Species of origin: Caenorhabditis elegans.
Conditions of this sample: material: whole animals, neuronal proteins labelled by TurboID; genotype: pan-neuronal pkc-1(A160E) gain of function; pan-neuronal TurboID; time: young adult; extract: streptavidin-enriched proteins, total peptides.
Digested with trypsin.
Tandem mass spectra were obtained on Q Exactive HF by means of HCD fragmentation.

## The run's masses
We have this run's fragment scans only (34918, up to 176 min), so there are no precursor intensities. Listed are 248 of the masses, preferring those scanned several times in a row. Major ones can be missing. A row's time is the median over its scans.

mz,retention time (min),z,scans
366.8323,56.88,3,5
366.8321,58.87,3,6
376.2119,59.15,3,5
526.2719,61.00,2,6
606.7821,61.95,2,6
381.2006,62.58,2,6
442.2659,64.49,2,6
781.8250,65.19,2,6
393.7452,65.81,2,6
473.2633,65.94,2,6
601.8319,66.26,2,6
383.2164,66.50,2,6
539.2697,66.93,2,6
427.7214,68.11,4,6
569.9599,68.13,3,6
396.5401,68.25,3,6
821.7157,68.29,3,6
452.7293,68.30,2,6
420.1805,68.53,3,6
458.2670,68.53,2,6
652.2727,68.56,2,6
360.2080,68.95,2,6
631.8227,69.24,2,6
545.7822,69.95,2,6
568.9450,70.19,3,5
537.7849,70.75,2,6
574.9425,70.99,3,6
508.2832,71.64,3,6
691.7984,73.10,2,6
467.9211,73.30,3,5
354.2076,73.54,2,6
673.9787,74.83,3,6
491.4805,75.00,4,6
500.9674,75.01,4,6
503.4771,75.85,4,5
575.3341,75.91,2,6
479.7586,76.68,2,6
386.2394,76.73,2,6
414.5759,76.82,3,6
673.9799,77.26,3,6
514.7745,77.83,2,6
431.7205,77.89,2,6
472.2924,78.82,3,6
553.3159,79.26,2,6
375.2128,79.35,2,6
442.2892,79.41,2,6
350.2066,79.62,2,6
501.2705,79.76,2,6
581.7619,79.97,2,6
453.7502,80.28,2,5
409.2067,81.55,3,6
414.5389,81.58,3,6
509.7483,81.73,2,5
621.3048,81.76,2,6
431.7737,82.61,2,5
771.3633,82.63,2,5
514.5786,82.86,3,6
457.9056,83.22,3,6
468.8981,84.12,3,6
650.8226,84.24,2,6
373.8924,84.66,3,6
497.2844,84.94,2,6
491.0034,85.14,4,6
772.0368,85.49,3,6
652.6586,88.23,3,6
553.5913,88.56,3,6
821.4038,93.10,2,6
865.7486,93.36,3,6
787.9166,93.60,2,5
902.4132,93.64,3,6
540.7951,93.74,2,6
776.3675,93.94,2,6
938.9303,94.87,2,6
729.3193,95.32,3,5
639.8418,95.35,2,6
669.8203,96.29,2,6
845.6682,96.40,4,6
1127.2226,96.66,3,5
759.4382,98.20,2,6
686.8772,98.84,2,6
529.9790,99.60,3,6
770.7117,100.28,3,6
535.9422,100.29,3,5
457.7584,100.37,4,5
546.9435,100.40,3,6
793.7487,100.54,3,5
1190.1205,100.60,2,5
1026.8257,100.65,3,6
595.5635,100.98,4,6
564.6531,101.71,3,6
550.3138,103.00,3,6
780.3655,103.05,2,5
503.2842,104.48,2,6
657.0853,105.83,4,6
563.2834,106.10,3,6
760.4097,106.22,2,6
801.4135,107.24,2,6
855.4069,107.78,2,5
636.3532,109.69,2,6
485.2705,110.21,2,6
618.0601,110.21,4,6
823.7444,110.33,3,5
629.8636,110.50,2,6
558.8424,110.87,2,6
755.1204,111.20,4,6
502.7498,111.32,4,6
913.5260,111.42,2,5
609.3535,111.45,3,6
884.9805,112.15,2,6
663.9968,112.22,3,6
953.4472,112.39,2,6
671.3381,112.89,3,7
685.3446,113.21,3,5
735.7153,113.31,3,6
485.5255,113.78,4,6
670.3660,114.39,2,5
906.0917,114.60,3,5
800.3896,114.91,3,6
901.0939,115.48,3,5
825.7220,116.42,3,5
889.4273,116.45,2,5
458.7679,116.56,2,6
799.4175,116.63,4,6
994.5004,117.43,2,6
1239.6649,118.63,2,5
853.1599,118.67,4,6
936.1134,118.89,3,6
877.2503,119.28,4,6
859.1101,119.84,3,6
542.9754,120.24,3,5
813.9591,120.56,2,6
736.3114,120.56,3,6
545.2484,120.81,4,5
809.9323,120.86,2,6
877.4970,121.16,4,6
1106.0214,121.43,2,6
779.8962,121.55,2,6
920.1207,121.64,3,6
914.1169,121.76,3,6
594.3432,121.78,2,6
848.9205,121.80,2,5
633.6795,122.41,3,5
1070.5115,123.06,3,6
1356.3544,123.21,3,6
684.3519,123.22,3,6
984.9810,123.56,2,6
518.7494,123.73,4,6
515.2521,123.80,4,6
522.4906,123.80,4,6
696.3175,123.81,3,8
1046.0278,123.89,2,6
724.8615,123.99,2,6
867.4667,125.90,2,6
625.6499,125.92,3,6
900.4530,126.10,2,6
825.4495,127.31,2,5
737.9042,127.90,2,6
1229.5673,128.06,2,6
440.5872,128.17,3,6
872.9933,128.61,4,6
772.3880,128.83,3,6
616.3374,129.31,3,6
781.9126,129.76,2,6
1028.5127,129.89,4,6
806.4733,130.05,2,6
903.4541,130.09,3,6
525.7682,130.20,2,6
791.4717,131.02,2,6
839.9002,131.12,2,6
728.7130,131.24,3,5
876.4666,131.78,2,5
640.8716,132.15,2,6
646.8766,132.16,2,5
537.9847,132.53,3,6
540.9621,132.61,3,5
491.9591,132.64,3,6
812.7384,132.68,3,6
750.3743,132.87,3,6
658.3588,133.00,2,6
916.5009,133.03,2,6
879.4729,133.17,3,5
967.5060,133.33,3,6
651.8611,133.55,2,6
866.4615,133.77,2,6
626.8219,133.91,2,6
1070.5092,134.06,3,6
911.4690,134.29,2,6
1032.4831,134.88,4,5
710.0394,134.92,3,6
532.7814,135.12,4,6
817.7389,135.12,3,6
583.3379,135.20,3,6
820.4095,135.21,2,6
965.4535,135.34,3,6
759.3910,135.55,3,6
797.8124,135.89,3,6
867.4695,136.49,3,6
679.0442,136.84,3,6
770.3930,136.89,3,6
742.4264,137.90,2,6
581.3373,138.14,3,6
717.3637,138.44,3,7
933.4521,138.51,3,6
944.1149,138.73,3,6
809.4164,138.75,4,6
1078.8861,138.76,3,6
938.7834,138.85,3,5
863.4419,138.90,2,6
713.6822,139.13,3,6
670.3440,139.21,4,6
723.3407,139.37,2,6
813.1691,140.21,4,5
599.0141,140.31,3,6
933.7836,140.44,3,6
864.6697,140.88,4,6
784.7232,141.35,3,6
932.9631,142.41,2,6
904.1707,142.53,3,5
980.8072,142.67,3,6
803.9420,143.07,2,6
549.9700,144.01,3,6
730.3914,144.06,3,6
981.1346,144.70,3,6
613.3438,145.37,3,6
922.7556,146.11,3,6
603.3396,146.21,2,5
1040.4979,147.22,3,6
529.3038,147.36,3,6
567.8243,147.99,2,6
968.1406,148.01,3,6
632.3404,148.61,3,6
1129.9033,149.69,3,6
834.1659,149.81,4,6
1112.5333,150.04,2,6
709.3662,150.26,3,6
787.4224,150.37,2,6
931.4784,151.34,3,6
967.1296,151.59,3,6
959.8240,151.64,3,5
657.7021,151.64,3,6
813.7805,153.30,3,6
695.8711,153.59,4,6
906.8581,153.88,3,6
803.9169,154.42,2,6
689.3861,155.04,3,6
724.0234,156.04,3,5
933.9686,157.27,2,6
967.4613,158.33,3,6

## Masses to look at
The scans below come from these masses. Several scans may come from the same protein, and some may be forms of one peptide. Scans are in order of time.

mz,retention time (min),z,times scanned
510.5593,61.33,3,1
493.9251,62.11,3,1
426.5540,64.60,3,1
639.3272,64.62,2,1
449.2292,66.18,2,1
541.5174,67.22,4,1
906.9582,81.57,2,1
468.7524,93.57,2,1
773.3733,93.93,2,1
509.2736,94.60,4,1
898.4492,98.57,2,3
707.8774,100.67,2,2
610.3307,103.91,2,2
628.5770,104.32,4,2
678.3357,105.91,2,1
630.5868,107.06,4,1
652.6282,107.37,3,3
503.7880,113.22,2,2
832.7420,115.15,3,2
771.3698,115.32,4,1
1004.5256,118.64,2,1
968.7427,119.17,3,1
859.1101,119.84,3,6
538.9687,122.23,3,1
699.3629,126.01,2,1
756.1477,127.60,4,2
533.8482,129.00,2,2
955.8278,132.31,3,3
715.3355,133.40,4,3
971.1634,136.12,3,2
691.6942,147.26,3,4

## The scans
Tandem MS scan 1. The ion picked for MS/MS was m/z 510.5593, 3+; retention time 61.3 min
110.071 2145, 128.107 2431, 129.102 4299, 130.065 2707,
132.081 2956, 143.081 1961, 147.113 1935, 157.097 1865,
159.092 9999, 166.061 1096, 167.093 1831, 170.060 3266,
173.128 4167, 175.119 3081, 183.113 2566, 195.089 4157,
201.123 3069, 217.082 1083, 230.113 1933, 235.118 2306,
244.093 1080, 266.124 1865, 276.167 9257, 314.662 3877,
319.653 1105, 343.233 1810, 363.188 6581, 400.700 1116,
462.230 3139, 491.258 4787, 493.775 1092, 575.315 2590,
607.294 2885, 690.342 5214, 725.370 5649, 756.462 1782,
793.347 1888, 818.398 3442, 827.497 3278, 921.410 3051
Interpretation: WTDTDADPHNTTR, strong
From: Delta(9)-fatty-acid desaturase fat-6 (fat-6, G5EGN2) (or a close relative)
Ion assignments:
159.092,imm(W)
276.167,y2
363.188,y6^2+
725.370,y6
491.258,y4
314.662,y5^2+
175.119,y1
110.071,imm(H)
Likely co-fragmented peptide: GHAATQLPVK/2 at m/z 511.29, with y1 147.113, b2 195.089, b3 266.124, y3 343.233, y7 756.462, y8 827.497

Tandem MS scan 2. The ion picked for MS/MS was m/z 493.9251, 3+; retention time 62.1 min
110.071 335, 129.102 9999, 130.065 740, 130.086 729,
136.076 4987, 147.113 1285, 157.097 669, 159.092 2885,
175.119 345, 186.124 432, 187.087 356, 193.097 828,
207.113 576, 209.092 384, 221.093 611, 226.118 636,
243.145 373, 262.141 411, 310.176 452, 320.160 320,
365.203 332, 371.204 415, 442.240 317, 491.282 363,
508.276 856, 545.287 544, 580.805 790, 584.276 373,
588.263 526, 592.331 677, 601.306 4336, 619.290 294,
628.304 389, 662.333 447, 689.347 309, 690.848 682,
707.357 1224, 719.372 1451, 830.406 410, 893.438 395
Interpretation: VGYAGGKQPNPTYK, very strong
From: peptide-methionine (S)-S-oxide reductase (msra-1, O02089)
Ion assignments:
129.102,a2
136.076,imm(Y)
719.372,y6
147.113,y1
508.276,y4
193.097,internal GY-CO
580.805,y11^2+
130.086,y1-NH3
690.848,y13^2+
157.097,b2
226.118,internal QP
221.093,internal GY
545.287,y10^2+
310.176,y2
662.333,y12^2+
186.124,internal GK
371.204,internal GGKQ
830.406,y7-NH3
243.145,internal GGK
320.160,b3

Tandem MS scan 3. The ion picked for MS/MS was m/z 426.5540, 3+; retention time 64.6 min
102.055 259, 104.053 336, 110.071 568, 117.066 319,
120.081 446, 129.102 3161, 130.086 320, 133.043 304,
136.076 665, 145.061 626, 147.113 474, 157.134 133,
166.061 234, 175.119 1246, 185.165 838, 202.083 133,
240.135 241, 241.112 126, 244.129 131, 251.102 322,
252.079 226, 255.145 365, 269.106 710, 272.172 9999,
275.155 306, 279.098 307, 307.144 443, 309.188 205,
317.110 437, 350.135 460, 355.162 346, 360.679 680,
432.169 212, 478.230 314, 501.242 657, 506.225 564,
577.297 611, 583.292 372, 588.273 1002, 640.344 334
Interpretation: VKDYALSGGDPR, strong
From: peptide-methionine (S)-S-oxide reductase (msra-1, O02089)
Ion assignments:
272.172,y2
175.119,y1
588.273,y6
136.076,imm(Y)
501.242,y5
145.061,internal SG
577.297,b5
350.135,internal DYA
317.110,internal SGGD
255.145,y2-NH3
251.102,internal DY-CO
117.066,internal SG-CO
478.230,internal KDYA
279.098,internal DY
202.083,internal SGG
244.129,internal KD

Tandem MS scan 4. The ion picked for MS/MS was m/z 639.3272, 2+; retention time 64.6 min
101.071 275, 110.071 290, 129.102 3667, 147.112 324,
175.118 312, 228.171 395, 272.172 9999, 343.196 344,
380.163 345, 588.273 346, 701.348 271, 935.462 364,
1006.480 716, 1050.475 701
The same neutral mass as scan 3, at another charge and at about the same time. Recurring here: scan 3's y1, y2 and y6.
Interpretation: VKDYALSGGDPR, very strong
From: peptide-methionine (S)-S-oxide reductase (msra-1, O02089)
Ion assignments:
272.172,y2
1006.480,b10
1050.475,y10
228.171,b2
935.462,y9
588.273,y6
343.196,b3
175.118,y1
701.348,y7

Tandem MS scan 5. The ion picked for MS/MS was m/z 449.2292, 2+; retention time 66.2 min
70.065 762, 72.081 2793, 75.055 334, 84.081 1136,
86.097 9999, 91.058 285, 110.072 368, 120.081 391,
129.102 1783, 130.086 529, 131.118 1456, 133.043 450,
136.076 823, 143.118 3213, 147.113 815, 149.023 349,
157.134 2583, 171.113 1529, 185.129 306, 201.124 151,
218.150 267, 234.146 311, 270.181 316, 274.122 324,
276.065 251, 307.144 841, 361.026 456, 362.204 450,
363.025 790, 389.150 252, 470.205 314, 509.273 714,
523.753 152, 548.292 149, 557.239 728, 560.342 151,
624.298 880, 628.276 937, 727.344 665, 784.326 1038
Interpretation: GIVASYC(cam)K, very strong
From: Long chain fatty acid elongase 1 (elo-1, G5EEE5)
Ion assignments:
86.097,imm(L/I)
143.118,a2
72.081,imm(V)
129.102,y1-H2O
171.113,b2
84.081,imm(K-NH3)
628.276,y5
307.144,y2
136.076,imm(Y)
147.113,y1
557.239,y4
727.344,y6
130.086,y1-NH3
133.043,imm(C(cam))
270.181,b3
470.205,y3
Likely co-fragmented peptide: LC(cam)DFGSAK/2 at m/z 449.21, with y2 218.150, b2 274.122, y4 362.204, b3 389.150, y5 509.273, y6 624.298, y7 784.326

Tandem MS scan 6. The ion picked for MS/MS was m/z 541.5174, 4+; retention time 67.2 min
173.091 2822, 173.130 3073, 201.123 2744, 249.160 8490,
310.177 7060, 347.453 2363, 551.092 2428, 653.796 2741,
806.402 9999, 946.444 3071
Interpretation: VTATNTHGSHSVEQQYIYK, weak
From: Ig-like domain-containing protein (oig-2, Q9XWM1), if the peptide is right
Ion assignments:
310.177,y2
173.130,a2
946.444,y16^2+
201.123,b2

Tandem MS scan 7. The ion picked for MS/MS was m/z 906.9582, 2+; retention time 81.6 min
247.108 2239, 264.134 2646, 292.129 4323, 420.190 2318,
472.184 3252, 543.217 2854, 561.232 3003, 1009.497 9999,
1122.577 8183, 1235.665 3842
Interpretation: QYQSAILYVNDDQKK, strong
From: peptide-methionine (S)-S-oxide reductase (msra-1, O02089)
Ion assignments:
1009.497,y8
1122.577,y9
292.129,b2
1235.665,y10
561.232,b5-NH3
264.134,a2
420.190,b3

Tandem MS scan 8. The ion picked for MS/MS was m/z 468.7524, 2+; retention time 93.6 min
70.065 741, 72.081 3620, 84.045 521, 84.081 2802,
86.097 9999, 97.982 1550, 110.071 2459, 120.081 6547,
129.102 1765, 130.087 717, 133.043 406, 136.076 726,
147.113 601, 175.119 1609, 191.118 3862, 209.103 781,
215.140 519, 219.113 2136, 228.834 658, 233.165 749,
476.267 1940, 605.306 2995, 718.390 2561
Interpretation: AFIEAMVR, very strong
From: LYSozyme (lys-4, Q20964)
Ion assignments:
86.097,imm(L/I)
120.081,imm(F)
191.118,a2
72.081,imm(V)
605.306,y5
718.390,y6
219.113,b2
476.267,y4
175.119,y1
84.045,imm(E-H2O)

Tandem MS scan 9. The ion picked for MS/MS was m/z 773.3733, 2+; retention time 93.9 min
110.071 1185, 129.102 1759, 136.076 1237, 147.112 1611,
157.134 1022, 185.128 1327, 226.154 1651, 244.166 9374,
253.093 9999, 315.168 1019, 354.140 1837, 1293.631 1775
Interpretation: DHTEITEITFDPK, strong
From: peptide-methionine (S)-S-oxide reductase (msra-1, O02089)
Ion assignments:
253.093,b2
244.166,y2
354.140,b3
129.102,y1-H2O
226.154,y2-H2O
147.112,y1
110.071,imm(H)

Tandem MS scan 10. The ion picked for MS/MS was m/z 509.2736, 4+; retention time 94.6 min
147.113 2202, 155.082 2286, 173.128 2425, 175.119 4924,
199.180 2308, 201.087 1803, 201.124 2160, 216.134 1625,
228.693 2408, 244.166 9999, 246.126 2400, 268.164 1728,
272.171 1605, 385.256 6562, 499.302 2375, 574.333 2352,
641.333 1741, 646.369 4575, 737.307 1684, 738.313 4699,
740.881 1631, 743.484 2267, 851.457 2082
Interpretation: SKAGIPGAAGPHC(cam)AIFNPLR, strong
From: Eukaryotic translation initiation factor 3 subunit F (eif-3.F, Q18967)
Ion assignments:
385.256,y3
175.119,y1
646.369,y5
499.302,y4
641.333,y11^2+
268.164,internal GIP
740.881,y14^2+
216.134,b2

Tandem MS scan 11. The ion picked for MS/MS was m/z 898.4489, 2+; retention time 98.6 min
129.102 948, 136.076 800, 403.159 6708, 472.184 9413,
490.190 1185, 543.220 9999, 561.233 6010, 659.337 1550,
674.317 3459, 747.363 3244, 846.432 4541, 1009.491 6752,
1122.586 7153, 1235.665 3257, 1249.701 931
Compared with scan 7, the neutral mass is about 17.02 Da lighter. Shared peaks include scan 7's y8, y9 and y10.
Interpretation: (pyro)-QYQSAILYVNDDQKK, very strong
From: peptide-methionine (S)-S-oxide reductase (msra-1, O02089)
Ion assignments:
543.220,b5-H2O
472.184,b4-H2O
1122.586,y9
1009.491,y8
403.159,b3
561.233,b5
846.432,y7
674.317,b6
1235.665,y10
747.363,y6
490.190,b4
129.102,y1-H2O
136.076,imm(Y)

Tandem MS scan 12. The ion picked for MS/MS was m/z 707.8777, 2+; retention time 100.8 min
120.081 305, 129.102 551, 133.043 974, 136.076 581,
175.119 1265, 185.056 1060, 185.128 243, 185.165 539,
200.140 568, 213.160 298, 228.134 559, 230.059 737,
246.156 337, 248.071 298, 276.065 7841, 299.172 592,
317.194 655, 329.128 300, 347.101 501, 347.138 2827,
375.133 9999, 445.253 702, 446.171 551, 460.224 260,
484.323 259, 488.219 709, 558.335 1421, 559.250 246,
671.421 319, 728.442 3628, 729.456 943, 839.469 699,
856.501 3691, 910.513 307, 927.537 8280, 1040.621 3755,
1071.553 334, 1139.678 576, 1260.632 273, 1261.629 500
Interpretation: C(cam)DVIAQGIIQAAR, very strong
From: Succinate--CoA ligase [ADP-forming] subunit beta, mitochondrial (suca-1, P53588)
Ion assignments:
375.133,b3
927.537,y9
276.065,b2
1040.621,y10
856.501,y8
728.442,y7
347.138,a3
558.335,y5
175.119,y1
133.043,a1
488.219,b4
445.253,y4
839.469,y8-NH3
317.194,y3
299.172,internal QGI
185.165,internal VI-CO
246.156,y2
671.421,y6
910.513,y9-NH3
213.160,internal VI
248.071,a2
460.224,a4
559.250,b5
185.128,internal IA

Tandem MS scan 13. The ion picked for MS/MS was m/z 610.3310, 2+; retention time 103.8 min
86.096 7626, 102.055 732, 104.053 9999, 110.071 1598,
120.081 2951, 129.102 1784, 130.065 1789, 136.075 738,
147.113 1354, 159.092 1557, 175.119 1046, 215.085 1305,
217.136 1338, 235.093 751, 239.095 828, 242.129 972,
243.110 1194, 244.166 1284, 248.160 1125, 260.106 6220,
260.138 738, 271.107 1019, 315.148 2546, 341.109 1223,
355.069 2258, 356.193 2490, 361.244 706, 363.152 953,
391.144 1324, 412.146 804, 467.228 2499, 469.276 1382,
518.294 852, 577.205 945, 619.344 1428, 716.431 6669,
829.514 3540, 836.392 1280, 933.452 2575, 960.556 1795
Interpretation: AGMMIGANLITK, very strong
From: Succinate--CoA ligase [ADP-forming] subunit beta, mitochondrial (suca-1, P53588)
Ion assignments:
104.053,imm(M)
86.096,imm(L/I)
716.431,y7
260.106,b3
829.514,y8
356.193,internal IGAN
960.556,y9
129.102,y1-H2O
147.113,y1
391.144,b4
243.110,internal GAN
248.160,y2
363.152,a4
361.244,y3

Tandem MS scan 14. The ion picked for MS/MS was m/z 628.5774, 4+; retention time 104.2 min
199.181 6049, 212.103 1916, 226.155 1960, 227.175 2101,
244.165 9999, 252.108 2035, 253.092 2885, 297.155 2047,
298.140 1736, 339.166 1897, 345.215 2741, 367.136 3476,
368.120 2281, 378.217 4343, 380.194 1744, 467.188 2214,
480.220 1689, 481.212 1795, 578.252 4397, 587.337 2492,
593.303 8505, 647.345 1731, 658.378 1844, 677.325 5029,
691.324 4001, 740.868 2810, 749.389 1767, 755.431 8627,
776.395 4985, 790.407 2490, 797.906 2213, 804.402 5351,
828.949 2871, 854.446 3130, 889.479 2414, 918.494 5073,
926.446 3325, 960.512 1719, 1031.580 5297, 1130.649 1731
Interpretation: LLNHDPNPIDDHVIYPAELTPK, very strong
From: Histidine phosphatase family protein (acp-6, Q9GUF2)
Ion assignments:
244.165,y2
755.431,y7
593.303,b5
199.181,a2
804.402,b7
1031.580,y9
918.494,y8
677.325,internal PIDDHV
378.217,y7^2+
691.324,b12^2+
367.136,internal NHD
854.446,y15^2+
253.092,internal HD
740.868,b13^2+
345.215,y3
587.337,y5
368.120,internal DDH
467.188,internal DDHV
227.175,b2
297.155,b5^2+
252.108,internal NH
226.155,y2-H2O
212.103,internal PN
658.378,y6
749.389,y13^2+
298.140,internal PAE
1130.649,y10
480.220,internal LNHD

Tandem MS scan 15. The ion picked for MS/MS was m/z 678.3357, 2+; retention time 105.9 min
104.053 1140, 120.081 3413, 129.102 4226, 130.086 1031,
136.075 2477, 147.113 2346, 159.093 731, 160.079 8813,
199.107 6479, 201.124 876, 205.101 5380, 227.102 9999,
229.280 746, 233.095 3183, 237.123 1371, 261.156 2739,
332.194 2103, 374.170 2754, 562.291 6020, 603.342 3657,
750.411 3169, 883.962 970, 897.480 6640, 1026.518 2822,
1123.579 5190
Interpretation: MTPEFFGTIANK, very strong
From: Long chain fatty acid elongase 1 (elo-1, G5EEE5)
Ion assignments:
227.102,internal PE
897.480,y8
199.107,internal TP
562.291,y10^2+
205.101,a2
1123.579,y10
129.102,y1-H2O
603.342,y6
120.081,imm(F)
233.095,b2
750.411,y7
1026.518,y9
374.170,internal PEF
261.156,y2
147.113,y1
332.194,y3
104.053,imm(M)
130.086,y1-NH3

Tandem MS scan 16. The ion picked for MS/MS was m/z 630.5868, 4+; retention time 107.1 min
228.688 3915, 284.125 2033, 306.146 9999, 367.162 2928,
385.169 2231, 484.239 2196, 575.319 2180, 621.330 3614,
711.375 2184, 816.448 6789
Interpretation: TGFVPGETVPLNIHLINHSSSTAK, weak
From: Arrestin C-terminal-like domain-containing protein (arrd-22, P91469), if the peptide is right
Ion assignments:
306.146,b3
816.448,y15^2+
385.169,internal PGET
484.239,internal PGETV
711.375,y13^2+
284.125,internal PGE

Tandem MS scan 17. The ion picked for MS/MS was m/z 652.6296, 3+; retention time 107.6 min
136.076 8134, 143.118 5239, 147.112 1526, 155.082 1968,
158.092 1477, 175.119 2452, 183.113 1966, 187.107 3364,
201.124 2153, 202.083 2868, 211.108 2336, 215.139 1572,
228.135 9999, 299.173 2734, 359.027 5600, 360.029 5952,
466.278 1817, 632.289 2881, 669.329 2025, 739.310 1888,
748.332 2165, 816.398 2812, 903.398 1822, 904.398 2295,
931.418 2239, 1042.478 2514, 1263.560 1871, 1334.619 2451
Interpretation: LNAYC(cam)AGFQDFHDLER, very strong
From: peptide-methionine (S)-S-oxide reductase (msra-1, O02089)
Ion assignments:
228.135,b2
136.076,imm(Y)
632.289,y10^2+
816.398,y6
299.173,b3
1042.478,y8-NH3
175.119,y1
1334.619,y11
211.108,b2-NH3
931.418,y7
669.329,y5
739.310,y12-NH3^2+
1263.560,y10
158.092,y1-NH3

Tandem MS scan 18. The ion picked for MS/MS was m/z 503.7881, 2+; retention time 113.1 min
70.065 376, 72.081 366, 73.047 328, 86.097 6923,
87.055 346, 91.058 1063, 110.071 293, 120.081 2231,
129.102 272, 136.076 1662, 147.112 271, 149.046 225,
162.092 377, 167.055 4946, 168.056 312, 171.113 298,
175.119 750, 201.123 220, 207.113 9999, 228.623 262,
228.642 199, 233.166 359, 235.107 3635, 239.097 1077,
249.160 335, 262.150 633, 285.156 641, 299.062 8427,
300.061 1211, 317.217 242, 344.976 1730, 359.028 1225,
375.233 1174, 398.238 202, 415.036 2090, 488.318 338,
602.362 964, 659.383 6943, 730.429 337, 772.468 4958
Interpretation: SFIGNLISR, very strong
From: Histidine phosphatase family protein (acp-6, Q9GUF2)
Ion assignments:
207.113,a2
659.383,y6
86.097,imm(L/I)
772.468,y7
235.107,b2
120.081,imm(F)
375.233,y3
602.362,y5
175.119,y1
285.156,internal IGN
262.150,y2
87.055,imm(N)
488.318,y4
171.113,internal IG
201.123,internal IS
398.238,internal IGNL

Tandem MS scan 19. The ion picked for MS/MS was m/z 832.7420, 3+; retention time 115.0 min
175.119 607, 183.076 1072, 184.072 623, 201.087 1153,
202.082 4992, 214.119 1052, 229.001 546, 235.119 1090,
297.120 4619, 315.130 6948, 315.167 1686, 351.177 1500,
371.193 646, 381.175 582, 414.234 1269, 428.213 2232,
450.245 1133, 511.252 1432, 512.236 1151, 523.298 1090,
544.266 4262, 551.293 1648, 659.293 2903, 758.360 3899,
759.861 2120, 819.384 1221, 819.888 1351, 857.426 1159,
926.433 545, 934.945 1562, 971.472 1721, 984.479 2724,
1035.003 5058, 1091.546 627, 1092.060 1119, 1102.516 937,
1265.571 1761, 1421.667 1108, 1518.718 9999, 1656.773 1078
Interpretation: (ac)-ASNLTVNVHPGVYMNVVDTHMR, very strong
From: Eukaryotic translation initiation factor 3 subunit F (eif-3.F, Q18967)
Ion assignments:
1518.718,y13
315.130,b3
1035.003,y18^2+
202.082,internal SN
297.120,b3-H2O
544.266,y4
758.360,y6
659.293,y5
984.479,y17^2+
428.213,b4
759.861,y13^2+
1265.571,y10
971.472,y8
315.167,internal SNL
934.945,y16^2+
351.177,internal NVH
511.252,b5-H2O
819.888,y14-NH3^2+
414.234,internal TVNV
819.384,y14-H2O^2+
857.426,y7
201.087,b2
512.236,b5-NH3
450.245,internal VNVH
1421.667,y12
235.119,internal HP
183.076,b2-H2O
214.119,internal VN
1102.516,y9
1091.546,y19^2+
184.072,internal SN-H2O
175.119,y1
926.433,y16-NH3^2+

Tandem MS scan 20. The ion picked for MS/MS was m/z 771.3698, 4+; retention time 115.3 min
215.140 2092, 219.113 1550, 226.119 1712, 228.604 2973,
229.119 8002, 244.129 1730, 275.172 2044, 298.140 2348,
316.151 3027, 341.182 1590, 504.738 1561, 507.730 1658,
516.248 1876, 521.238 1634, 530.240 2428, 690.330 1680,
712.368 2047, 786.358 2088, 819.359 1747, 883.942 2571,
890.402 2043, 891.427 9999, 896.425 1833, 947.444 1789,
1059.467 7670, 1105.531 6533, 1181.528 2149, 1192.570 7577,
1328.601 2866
Interpretation: DKHGDIETYIEPLDKFYQAEDYHQK, strong
From: peptide-methionine (S)-S-oxide reductase (msra-1, O02089)
Ion assignments:
891.427,y14^2+
229.119,internal DI
1059.467,b9
1328.601,y10
530.240,b9^2+
1181.528,y9
786.358,y12^2+
275.172,y2
890.402,y7
896.425,b8
947.444,y15-NH3^2+
819.359,y6
244.129,b2
226.119,b2-H2O
690.330,y5
521.238,b9-H2O^2+

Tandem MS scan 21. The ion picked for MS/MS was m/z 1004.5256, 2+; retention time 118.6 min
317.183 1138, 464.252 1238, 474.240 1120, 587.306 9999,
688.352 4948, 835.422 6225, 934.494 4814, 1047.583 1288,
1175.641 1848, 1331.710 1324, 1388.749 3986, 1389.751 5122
Interpretation: FSSGLQGGVQIVFTPDEVK, strong
From: Succinate--CoA ligase [ADP-forming] subunit beta, mitochondrial (suca-1, P53588)
Ion assignments:
587.306,y5
835.422,y7
1389.751,y13 M+1
688.352,y6
934.494,y8
1388.749,y13
1175.641,y10
1331.710,y12
1047.583,y9
474.240,b5-H2O

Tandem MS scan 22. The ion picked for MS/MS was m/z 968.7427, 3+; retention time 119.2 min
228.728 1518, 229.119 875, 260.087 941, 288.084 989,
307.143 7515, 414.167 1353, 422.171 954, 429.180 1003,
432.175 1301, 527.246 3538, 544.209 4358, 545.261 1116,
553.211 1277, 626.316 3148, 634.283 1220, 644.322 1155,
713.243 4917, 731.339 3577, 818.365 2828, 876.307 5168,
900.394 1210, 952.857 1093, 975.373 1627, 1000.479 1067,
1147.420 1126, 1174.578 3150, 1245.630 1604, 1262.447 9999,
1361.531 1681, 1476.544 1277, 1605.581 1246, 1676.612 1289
Interpretation: GSDATLVEINPMAEDVN(deam)GDVYC(cam)MDC(cam)K, very strong
From: Succinate--CoA ligase [ADP-forming] subunit beta, mitochondrial (suca-1, P53588)
Ion assignments:
1262.447,y10
307.143,y2
876.307,y6
713.243,y5
544.209,internal PMAED
527.246,b6-H2O
626.316,b7-H2O
1361.531,y11
975.373,y7
414.167,b5-H2O
432.175,b5
1676.612,y14
553.211,y4
1476.544,y12
1605.581,y13
644.322,b7
1147.420,y9
545.261,b6
952.857,y16^2+
1000.479,b10
429.180,internal PMAE
288.084,internal N(deam)GD
422.171,y3
260.087,b3
229.119,internal VE

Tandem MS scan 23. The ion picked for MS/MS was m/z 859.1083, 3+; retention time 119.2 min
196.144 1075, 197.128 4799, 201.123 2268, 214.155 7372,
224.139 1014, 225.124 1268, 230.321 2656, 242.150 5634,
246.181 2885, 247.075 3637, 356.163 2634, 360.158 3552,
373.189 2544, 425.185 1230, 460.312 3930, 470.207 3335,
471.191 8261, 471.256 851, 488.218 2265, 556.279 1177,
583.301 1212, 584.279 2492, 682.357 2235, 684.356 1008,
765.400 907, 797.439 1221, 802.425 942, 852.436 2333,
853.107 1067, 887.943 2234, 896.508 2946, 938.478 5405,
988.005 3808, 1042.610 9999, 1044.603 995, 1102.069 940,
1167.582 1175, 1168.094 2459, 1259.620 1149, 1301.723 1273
Interpretation: QLMDIVTASSNNMQPEKLDTLVK, very strong
From: Eukaryotic translation initiation factor 3 subunit F (eif-3.F, Q18967)
Ion assignments:
1042.610,y9
471.191,b4-NH3
214.155,a2
242.150,b2
938.478,y17^2+
460.312,y4
988.005,y18^2+
247.075,internal MD
360.158,internal LMD
470.207,b4-H2O
246.181,y2
356.163,b3-NH3
373.189,b3
584.279,b5-NH3
852.436,y15^2+
201.123,internal VT
488.218,b4
682.357,b6-H2O
887.943,y16^2+
1301.723,y11
225.124,b2-NH3
1167.582,y21^2+
853.107,precursor-H2O^3+
224.139,b2-H2O
684.356,internal PEKLDT
1102.069,y20^2+
765.400,y13^2+

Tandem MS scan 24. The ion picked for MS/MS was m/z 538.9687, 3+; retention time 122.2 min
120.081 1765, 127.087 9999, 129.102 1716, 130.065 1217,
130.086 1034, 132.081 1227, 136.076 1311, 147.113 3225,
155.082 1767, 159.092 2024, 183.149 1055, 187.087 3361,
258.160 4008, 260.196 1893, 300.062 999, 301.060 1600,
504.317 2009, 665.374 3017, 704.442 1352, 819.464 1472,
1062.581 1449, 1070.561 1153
Interpretation: VWGPIDKDSLPFLK, very strong
From: Histidine phosphatase family protein (acp-6, Q9GUF2)
Ion assignments:
127.087,internal GP-CO
258.160,a2
147.113,y1
665.374,y12^2+
159.092,imm(W)
504.317,y4
260.196,y2
155.082,internal GP
120.081,imm(F)
129.102,y1-H2O
819.464,y7
1062.581,y9
130.086,y1-NH3

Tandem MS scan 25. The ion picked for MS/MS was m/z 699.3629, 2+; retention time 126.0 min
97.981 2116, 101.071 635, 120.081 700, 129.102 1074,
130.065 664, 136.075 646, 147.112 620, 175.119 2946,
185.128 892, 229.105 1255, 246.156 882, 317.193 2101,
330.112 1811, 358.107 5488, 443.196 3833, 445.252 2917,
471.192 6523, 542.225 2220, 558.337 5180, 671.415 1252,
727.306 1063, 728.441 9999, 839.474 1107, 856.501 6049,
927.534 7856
Compared with scan 12, this peptide measures about 17.03 Da lighter. The peaks in common include scan 12's y2, y3, y4, y5, y6, y7, y8 and y9. Shifted by that mass: that scan's b3 to 358.107, b4 to 471.192, b5 to 542.225.
Interpretation: C(pyrocam)DVIAQGIIQAAR, moderate
From: Succinate--CoA ligase [ADP-forming] subunit beta, mitochondrial (suca-1, P53588), if the peptide is right
Ion assignments:
728.441,y7
927.534,y9
471.192,b4
856.501,y8
358.107,b3
558.337,y5
443.196,a4
175.119,y1
445.252,y4
542.225,b5
317.193,y3
330.112,a3
671.415,y6
839.474,y8-NH3
727.306,b7
185.128,internal IA
246.156,y2
101.071,imm(Q)

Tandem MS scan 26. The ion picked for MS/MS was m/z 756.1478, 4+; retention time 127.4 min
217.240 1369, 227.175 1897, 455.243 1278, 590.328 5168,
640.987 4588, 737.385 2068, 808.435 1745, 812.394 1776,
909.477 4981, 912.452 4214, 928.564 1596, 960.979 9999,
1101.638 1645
Interpretation: ILQNYEIKVPPFGVAQDAETAFSEAKR, strong
From: Succinate--CoA ligase [ADP-forming] subunit beta, mitochondrial (suca-1, P53588)
Ion assignments:
960.979,y18^2+
590.328,y5
909.477,y8
640.987,y18^3+
912.452,y17^2+
737.385,y6
227.175,b2
808.435,y7
1101.638,b9
455.243,y8^2+

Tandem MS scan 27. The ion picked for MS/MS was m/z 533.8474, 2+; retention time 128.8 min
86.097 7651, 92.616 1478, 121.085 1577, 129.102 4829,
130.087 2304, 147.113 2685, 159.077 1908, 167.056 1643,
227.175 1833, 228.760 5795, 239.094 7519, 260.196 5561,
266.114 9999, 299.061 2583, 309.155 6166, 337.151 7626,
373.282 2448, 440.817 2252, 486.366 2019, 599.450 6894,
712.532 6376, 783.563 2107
Interpretation: EGPALLLILK, very strong
From: Inositol hexakisphosphate and diphosphoinositol-pentakisphosphate kinase (F46F11.1, P91309)
Ion assignments:
266.114,b3-H2O
86.097,imm(L/I)
337.151,b4-H2O
599.450,y5
712.532,y6
260.196,y2
129.102,y1-H2O
147.113,y1
373.282,y3
130.087,y1-NH3
440.817,y8^2+
783.563,y7
486.366,y4
159.077,a2
227.175,internal LL

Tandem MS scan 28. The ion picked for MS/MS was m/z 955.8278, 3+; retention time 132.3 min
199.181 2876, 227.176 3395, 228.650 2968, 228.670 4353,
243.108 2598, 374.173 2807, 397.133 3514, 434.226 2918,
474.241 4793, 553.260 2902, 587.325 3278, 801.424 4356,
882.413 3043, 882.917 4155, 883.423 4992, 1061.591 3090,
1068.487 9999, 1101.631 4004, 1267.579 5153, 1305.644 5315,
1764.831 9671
Against scan 26, this peptide measures about 156.10 Da lighter. The peaks in common include scan 26's b2 and b9. Moved by the same mass, divided by the ion's charge: that scan's y5 to 434.226 (y4 here), y18^2+ to 882.917 (y17^2+ here).
Interpretation: ILQNYEIKVPPFGVAQDAETAFSEAK, weak
From: Succinate--CoA ligase [ADP-forming] subunit beta, mitochondrial (suca-1, P53588), if the peptide is right
Ion assignments:
1068.487,y10
1764.831,y17
1267.579,y12
883.423,y17^2+ M+1
882.917,y17^2+
1101.631,b9
227.176,b2
882.413,y8
434.226,y4
199.181,a2
243.108,internal QN

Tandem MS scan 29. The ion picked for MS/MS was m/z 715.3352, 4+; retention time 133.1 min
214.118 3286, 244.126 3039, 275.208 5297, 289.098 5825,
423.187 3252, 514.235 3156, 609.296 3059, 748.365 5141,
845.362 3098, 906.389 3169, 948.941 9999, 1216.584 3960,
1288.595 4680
Interpretation: C(cam)QMTLQTVTAALHDPEQWGDWDKK, strong
From: Histidine phosphatase family protein (acp-6, Q9GUF2)
Ion assignments:
948.941,y16^2+
289.098,b2
275.208,y2
748.365,y6
1288.595,y10
514.235,y12^3+
845.362,b7-H2O

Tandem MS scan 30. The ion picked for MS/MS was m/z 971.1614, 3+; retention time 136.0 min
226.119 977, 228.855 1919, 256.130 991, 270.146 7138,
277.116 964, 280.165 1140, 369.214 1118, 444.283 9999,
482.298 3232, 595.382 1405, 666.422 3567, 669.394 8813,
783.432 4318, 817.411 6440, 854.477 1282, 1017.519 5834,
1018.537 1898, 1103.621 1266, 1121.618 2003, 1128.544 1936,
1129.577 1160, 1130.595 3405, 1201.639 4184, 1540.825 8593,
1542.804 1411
Interpretation: APSLIIAPDGSVLFEC(cam)IC(cam)NANPQPTVK, strong
From: Ig-like domain-containing protein (oig-2, Q9XWM1)
Ion assignments:
444.283,y4
669.394,y6
783.432,y7
666.422,b7
482.298,b5
1121.618,b12
1128.544,y10
595.382,b6
854.477,y8
1103.621,b12-H2O
369.214,b4
256.130,b3
226.119,internal PQ
277.116,internal FE

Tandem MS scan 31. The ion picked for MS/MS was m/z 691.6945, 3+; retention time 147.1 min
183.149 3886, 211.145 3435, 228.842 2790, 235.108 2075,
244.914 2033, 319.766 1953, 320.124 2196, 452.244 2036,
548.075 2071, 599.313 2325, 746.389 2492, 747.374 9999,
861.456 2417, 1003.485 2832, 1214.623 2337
Interpretation: LADKDGFIPLEQFFAYAK, strong
From: Histidine phosphatase family protein (acp-6, Q9GUF2)
Ion assignments:
747.374,b7
183.149,internal IP-CO
211.145,internal IP
1003.485,y8
746.389,y6
599.313,y5
320.124,internal DGF
235.108,internal AY
452.244,y4

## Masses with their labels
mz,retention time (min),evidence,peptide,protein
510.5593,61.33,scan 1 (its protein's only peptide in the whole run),WTDTDADPHNTTR,fat-6 (or a close relative) (rests on one peptide)
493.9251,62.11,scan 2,VGYAGGKQPNPTYK,msra-1
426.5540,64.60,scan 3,VKDYALSGGDPR,msra-1
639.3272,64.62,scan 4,VKDYALSGGDPR,msra-1
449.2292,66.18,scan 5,GIVASYC(cam)K,elo-1
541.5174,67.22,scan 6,VTATNTHGSHSVEQQYIYK (uncertain),"oig-2, if the peptide is right"
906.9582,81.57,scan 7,QYQSAILYVNDDQKK,msra-1
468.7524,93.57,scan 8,AFIEAMVR,lys-4
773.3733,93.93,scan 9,DHTEITEITFDPK,msra-1
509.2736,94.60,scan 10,SKAGIPGAAGPHC(cam)AIFNPLR,eif-3.F
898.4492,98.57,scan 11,(pyro)-QYQSAILYVNDDQKK,msra-1
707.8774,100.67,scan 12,C(cam)DVIAQGIIQAAR,suca-1
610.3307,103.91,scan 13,AGMMIGANLITK,suca-1
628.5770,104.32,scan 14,LLNHDPNPIDDHVIYPAELTPK,acp-6
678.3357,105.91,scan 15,MTPEFFGTIANK,elo-1
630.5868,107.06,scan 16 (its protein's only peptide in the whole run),TGFVPGETVPLNIHLINHSSSTAK (uncertain),"arrd-22, if the peptide is right (rests on one peptide)"
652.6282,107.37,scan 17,LNAYC(cam)AGFQDFHDLER,msra-1
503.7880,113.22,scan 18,SFIGNLISR,acp-6
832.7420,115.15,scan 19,(ac)-ASNLTVNVHPGVYMNVVDTHMR,eif-3.F
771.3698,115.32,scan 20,DKHGDIETYIEPLDKFYQAEDYHQK,msra-1
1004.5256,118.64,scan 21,FSSGLQGGVQIVFTPDEVK,suca-1
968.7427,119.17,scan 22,GSDATLVEINPMAEDVN(deam)GDVYC(cam)MDC(cam)K,suca-1
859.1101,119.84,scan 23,QLMDIVTASSNNMQPEKLDTLVK,eif-3.F
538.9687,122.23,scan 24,VWGPIDKDSLPFLK,acp-6
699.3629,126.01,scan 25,C(pyrocam)DVIAQGIIQAAR (uncertain),"suca-1, if the peptide is right"
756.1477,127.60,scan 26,ILQNYEIKVPPFGVAQDAETAFSEAKR,suca-1
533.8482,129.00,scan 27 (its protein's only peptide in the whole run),EGPALLLILK,F46F11.1 (rests on one peptide)
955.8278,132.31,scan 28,ILQNYEIKVPPFGVAQDAETAFSEAK (uncertain),"suca-1, if the peptide is right"
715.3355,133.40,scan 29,C(cam)QMTLQTVTAALHDPEQWGDWDKK,acp-6
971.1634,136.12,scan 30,APSLIIAPDGSVLFEC(cam)IC(cam)NANPQPTVK,oig-2
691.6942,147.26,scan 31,LADKDGFIPLEQFFAYAK,acp-6

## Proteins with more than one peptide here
- Scans 2, 3, 4, 7, 9, 11, 17 and 20: 6 peptides of peptide-methionine (S)-S-oxide reductase (msra-1, O02089). These scans cover residues 31-44, 48-60, 84-98, 109-133, 162-177 and 192-203 of its 207 residues.
- Scans 5 and 15: 2 peptides of Long chain fatty acid elongase 1 (elo-1, G5EEE5). These scans cover residues 95-114 of its 288 residues.
- Scans 10, 19 and 23: 3 peptides of Eukaryotic translation initiation factor 3 subunit F (eif-3.F, Q18967). These scans cover residues 2-23, 152-171 and 243-265 of its 294 residues.
- Scans 12, 13, 21, 22 and 26: 5 peptides of Succinate--CoA ligase [ADP-forming] subunit beta, mitochondrial (suca-1, P53588). These scans cover residues 34-60, 82-100, 103-114, 220-245 and 356-368 of its 435 residues. Scans 25 and 28 may belong here too.
- Scans 14, 18, 24, 29 and 31: 5 peptides of Histidine phosphatase family protein (acp-6, Q9GUF2). These scans cover residues 80-88, 105-128, 159-172, 325-346 and 350-367 of its 381 residues.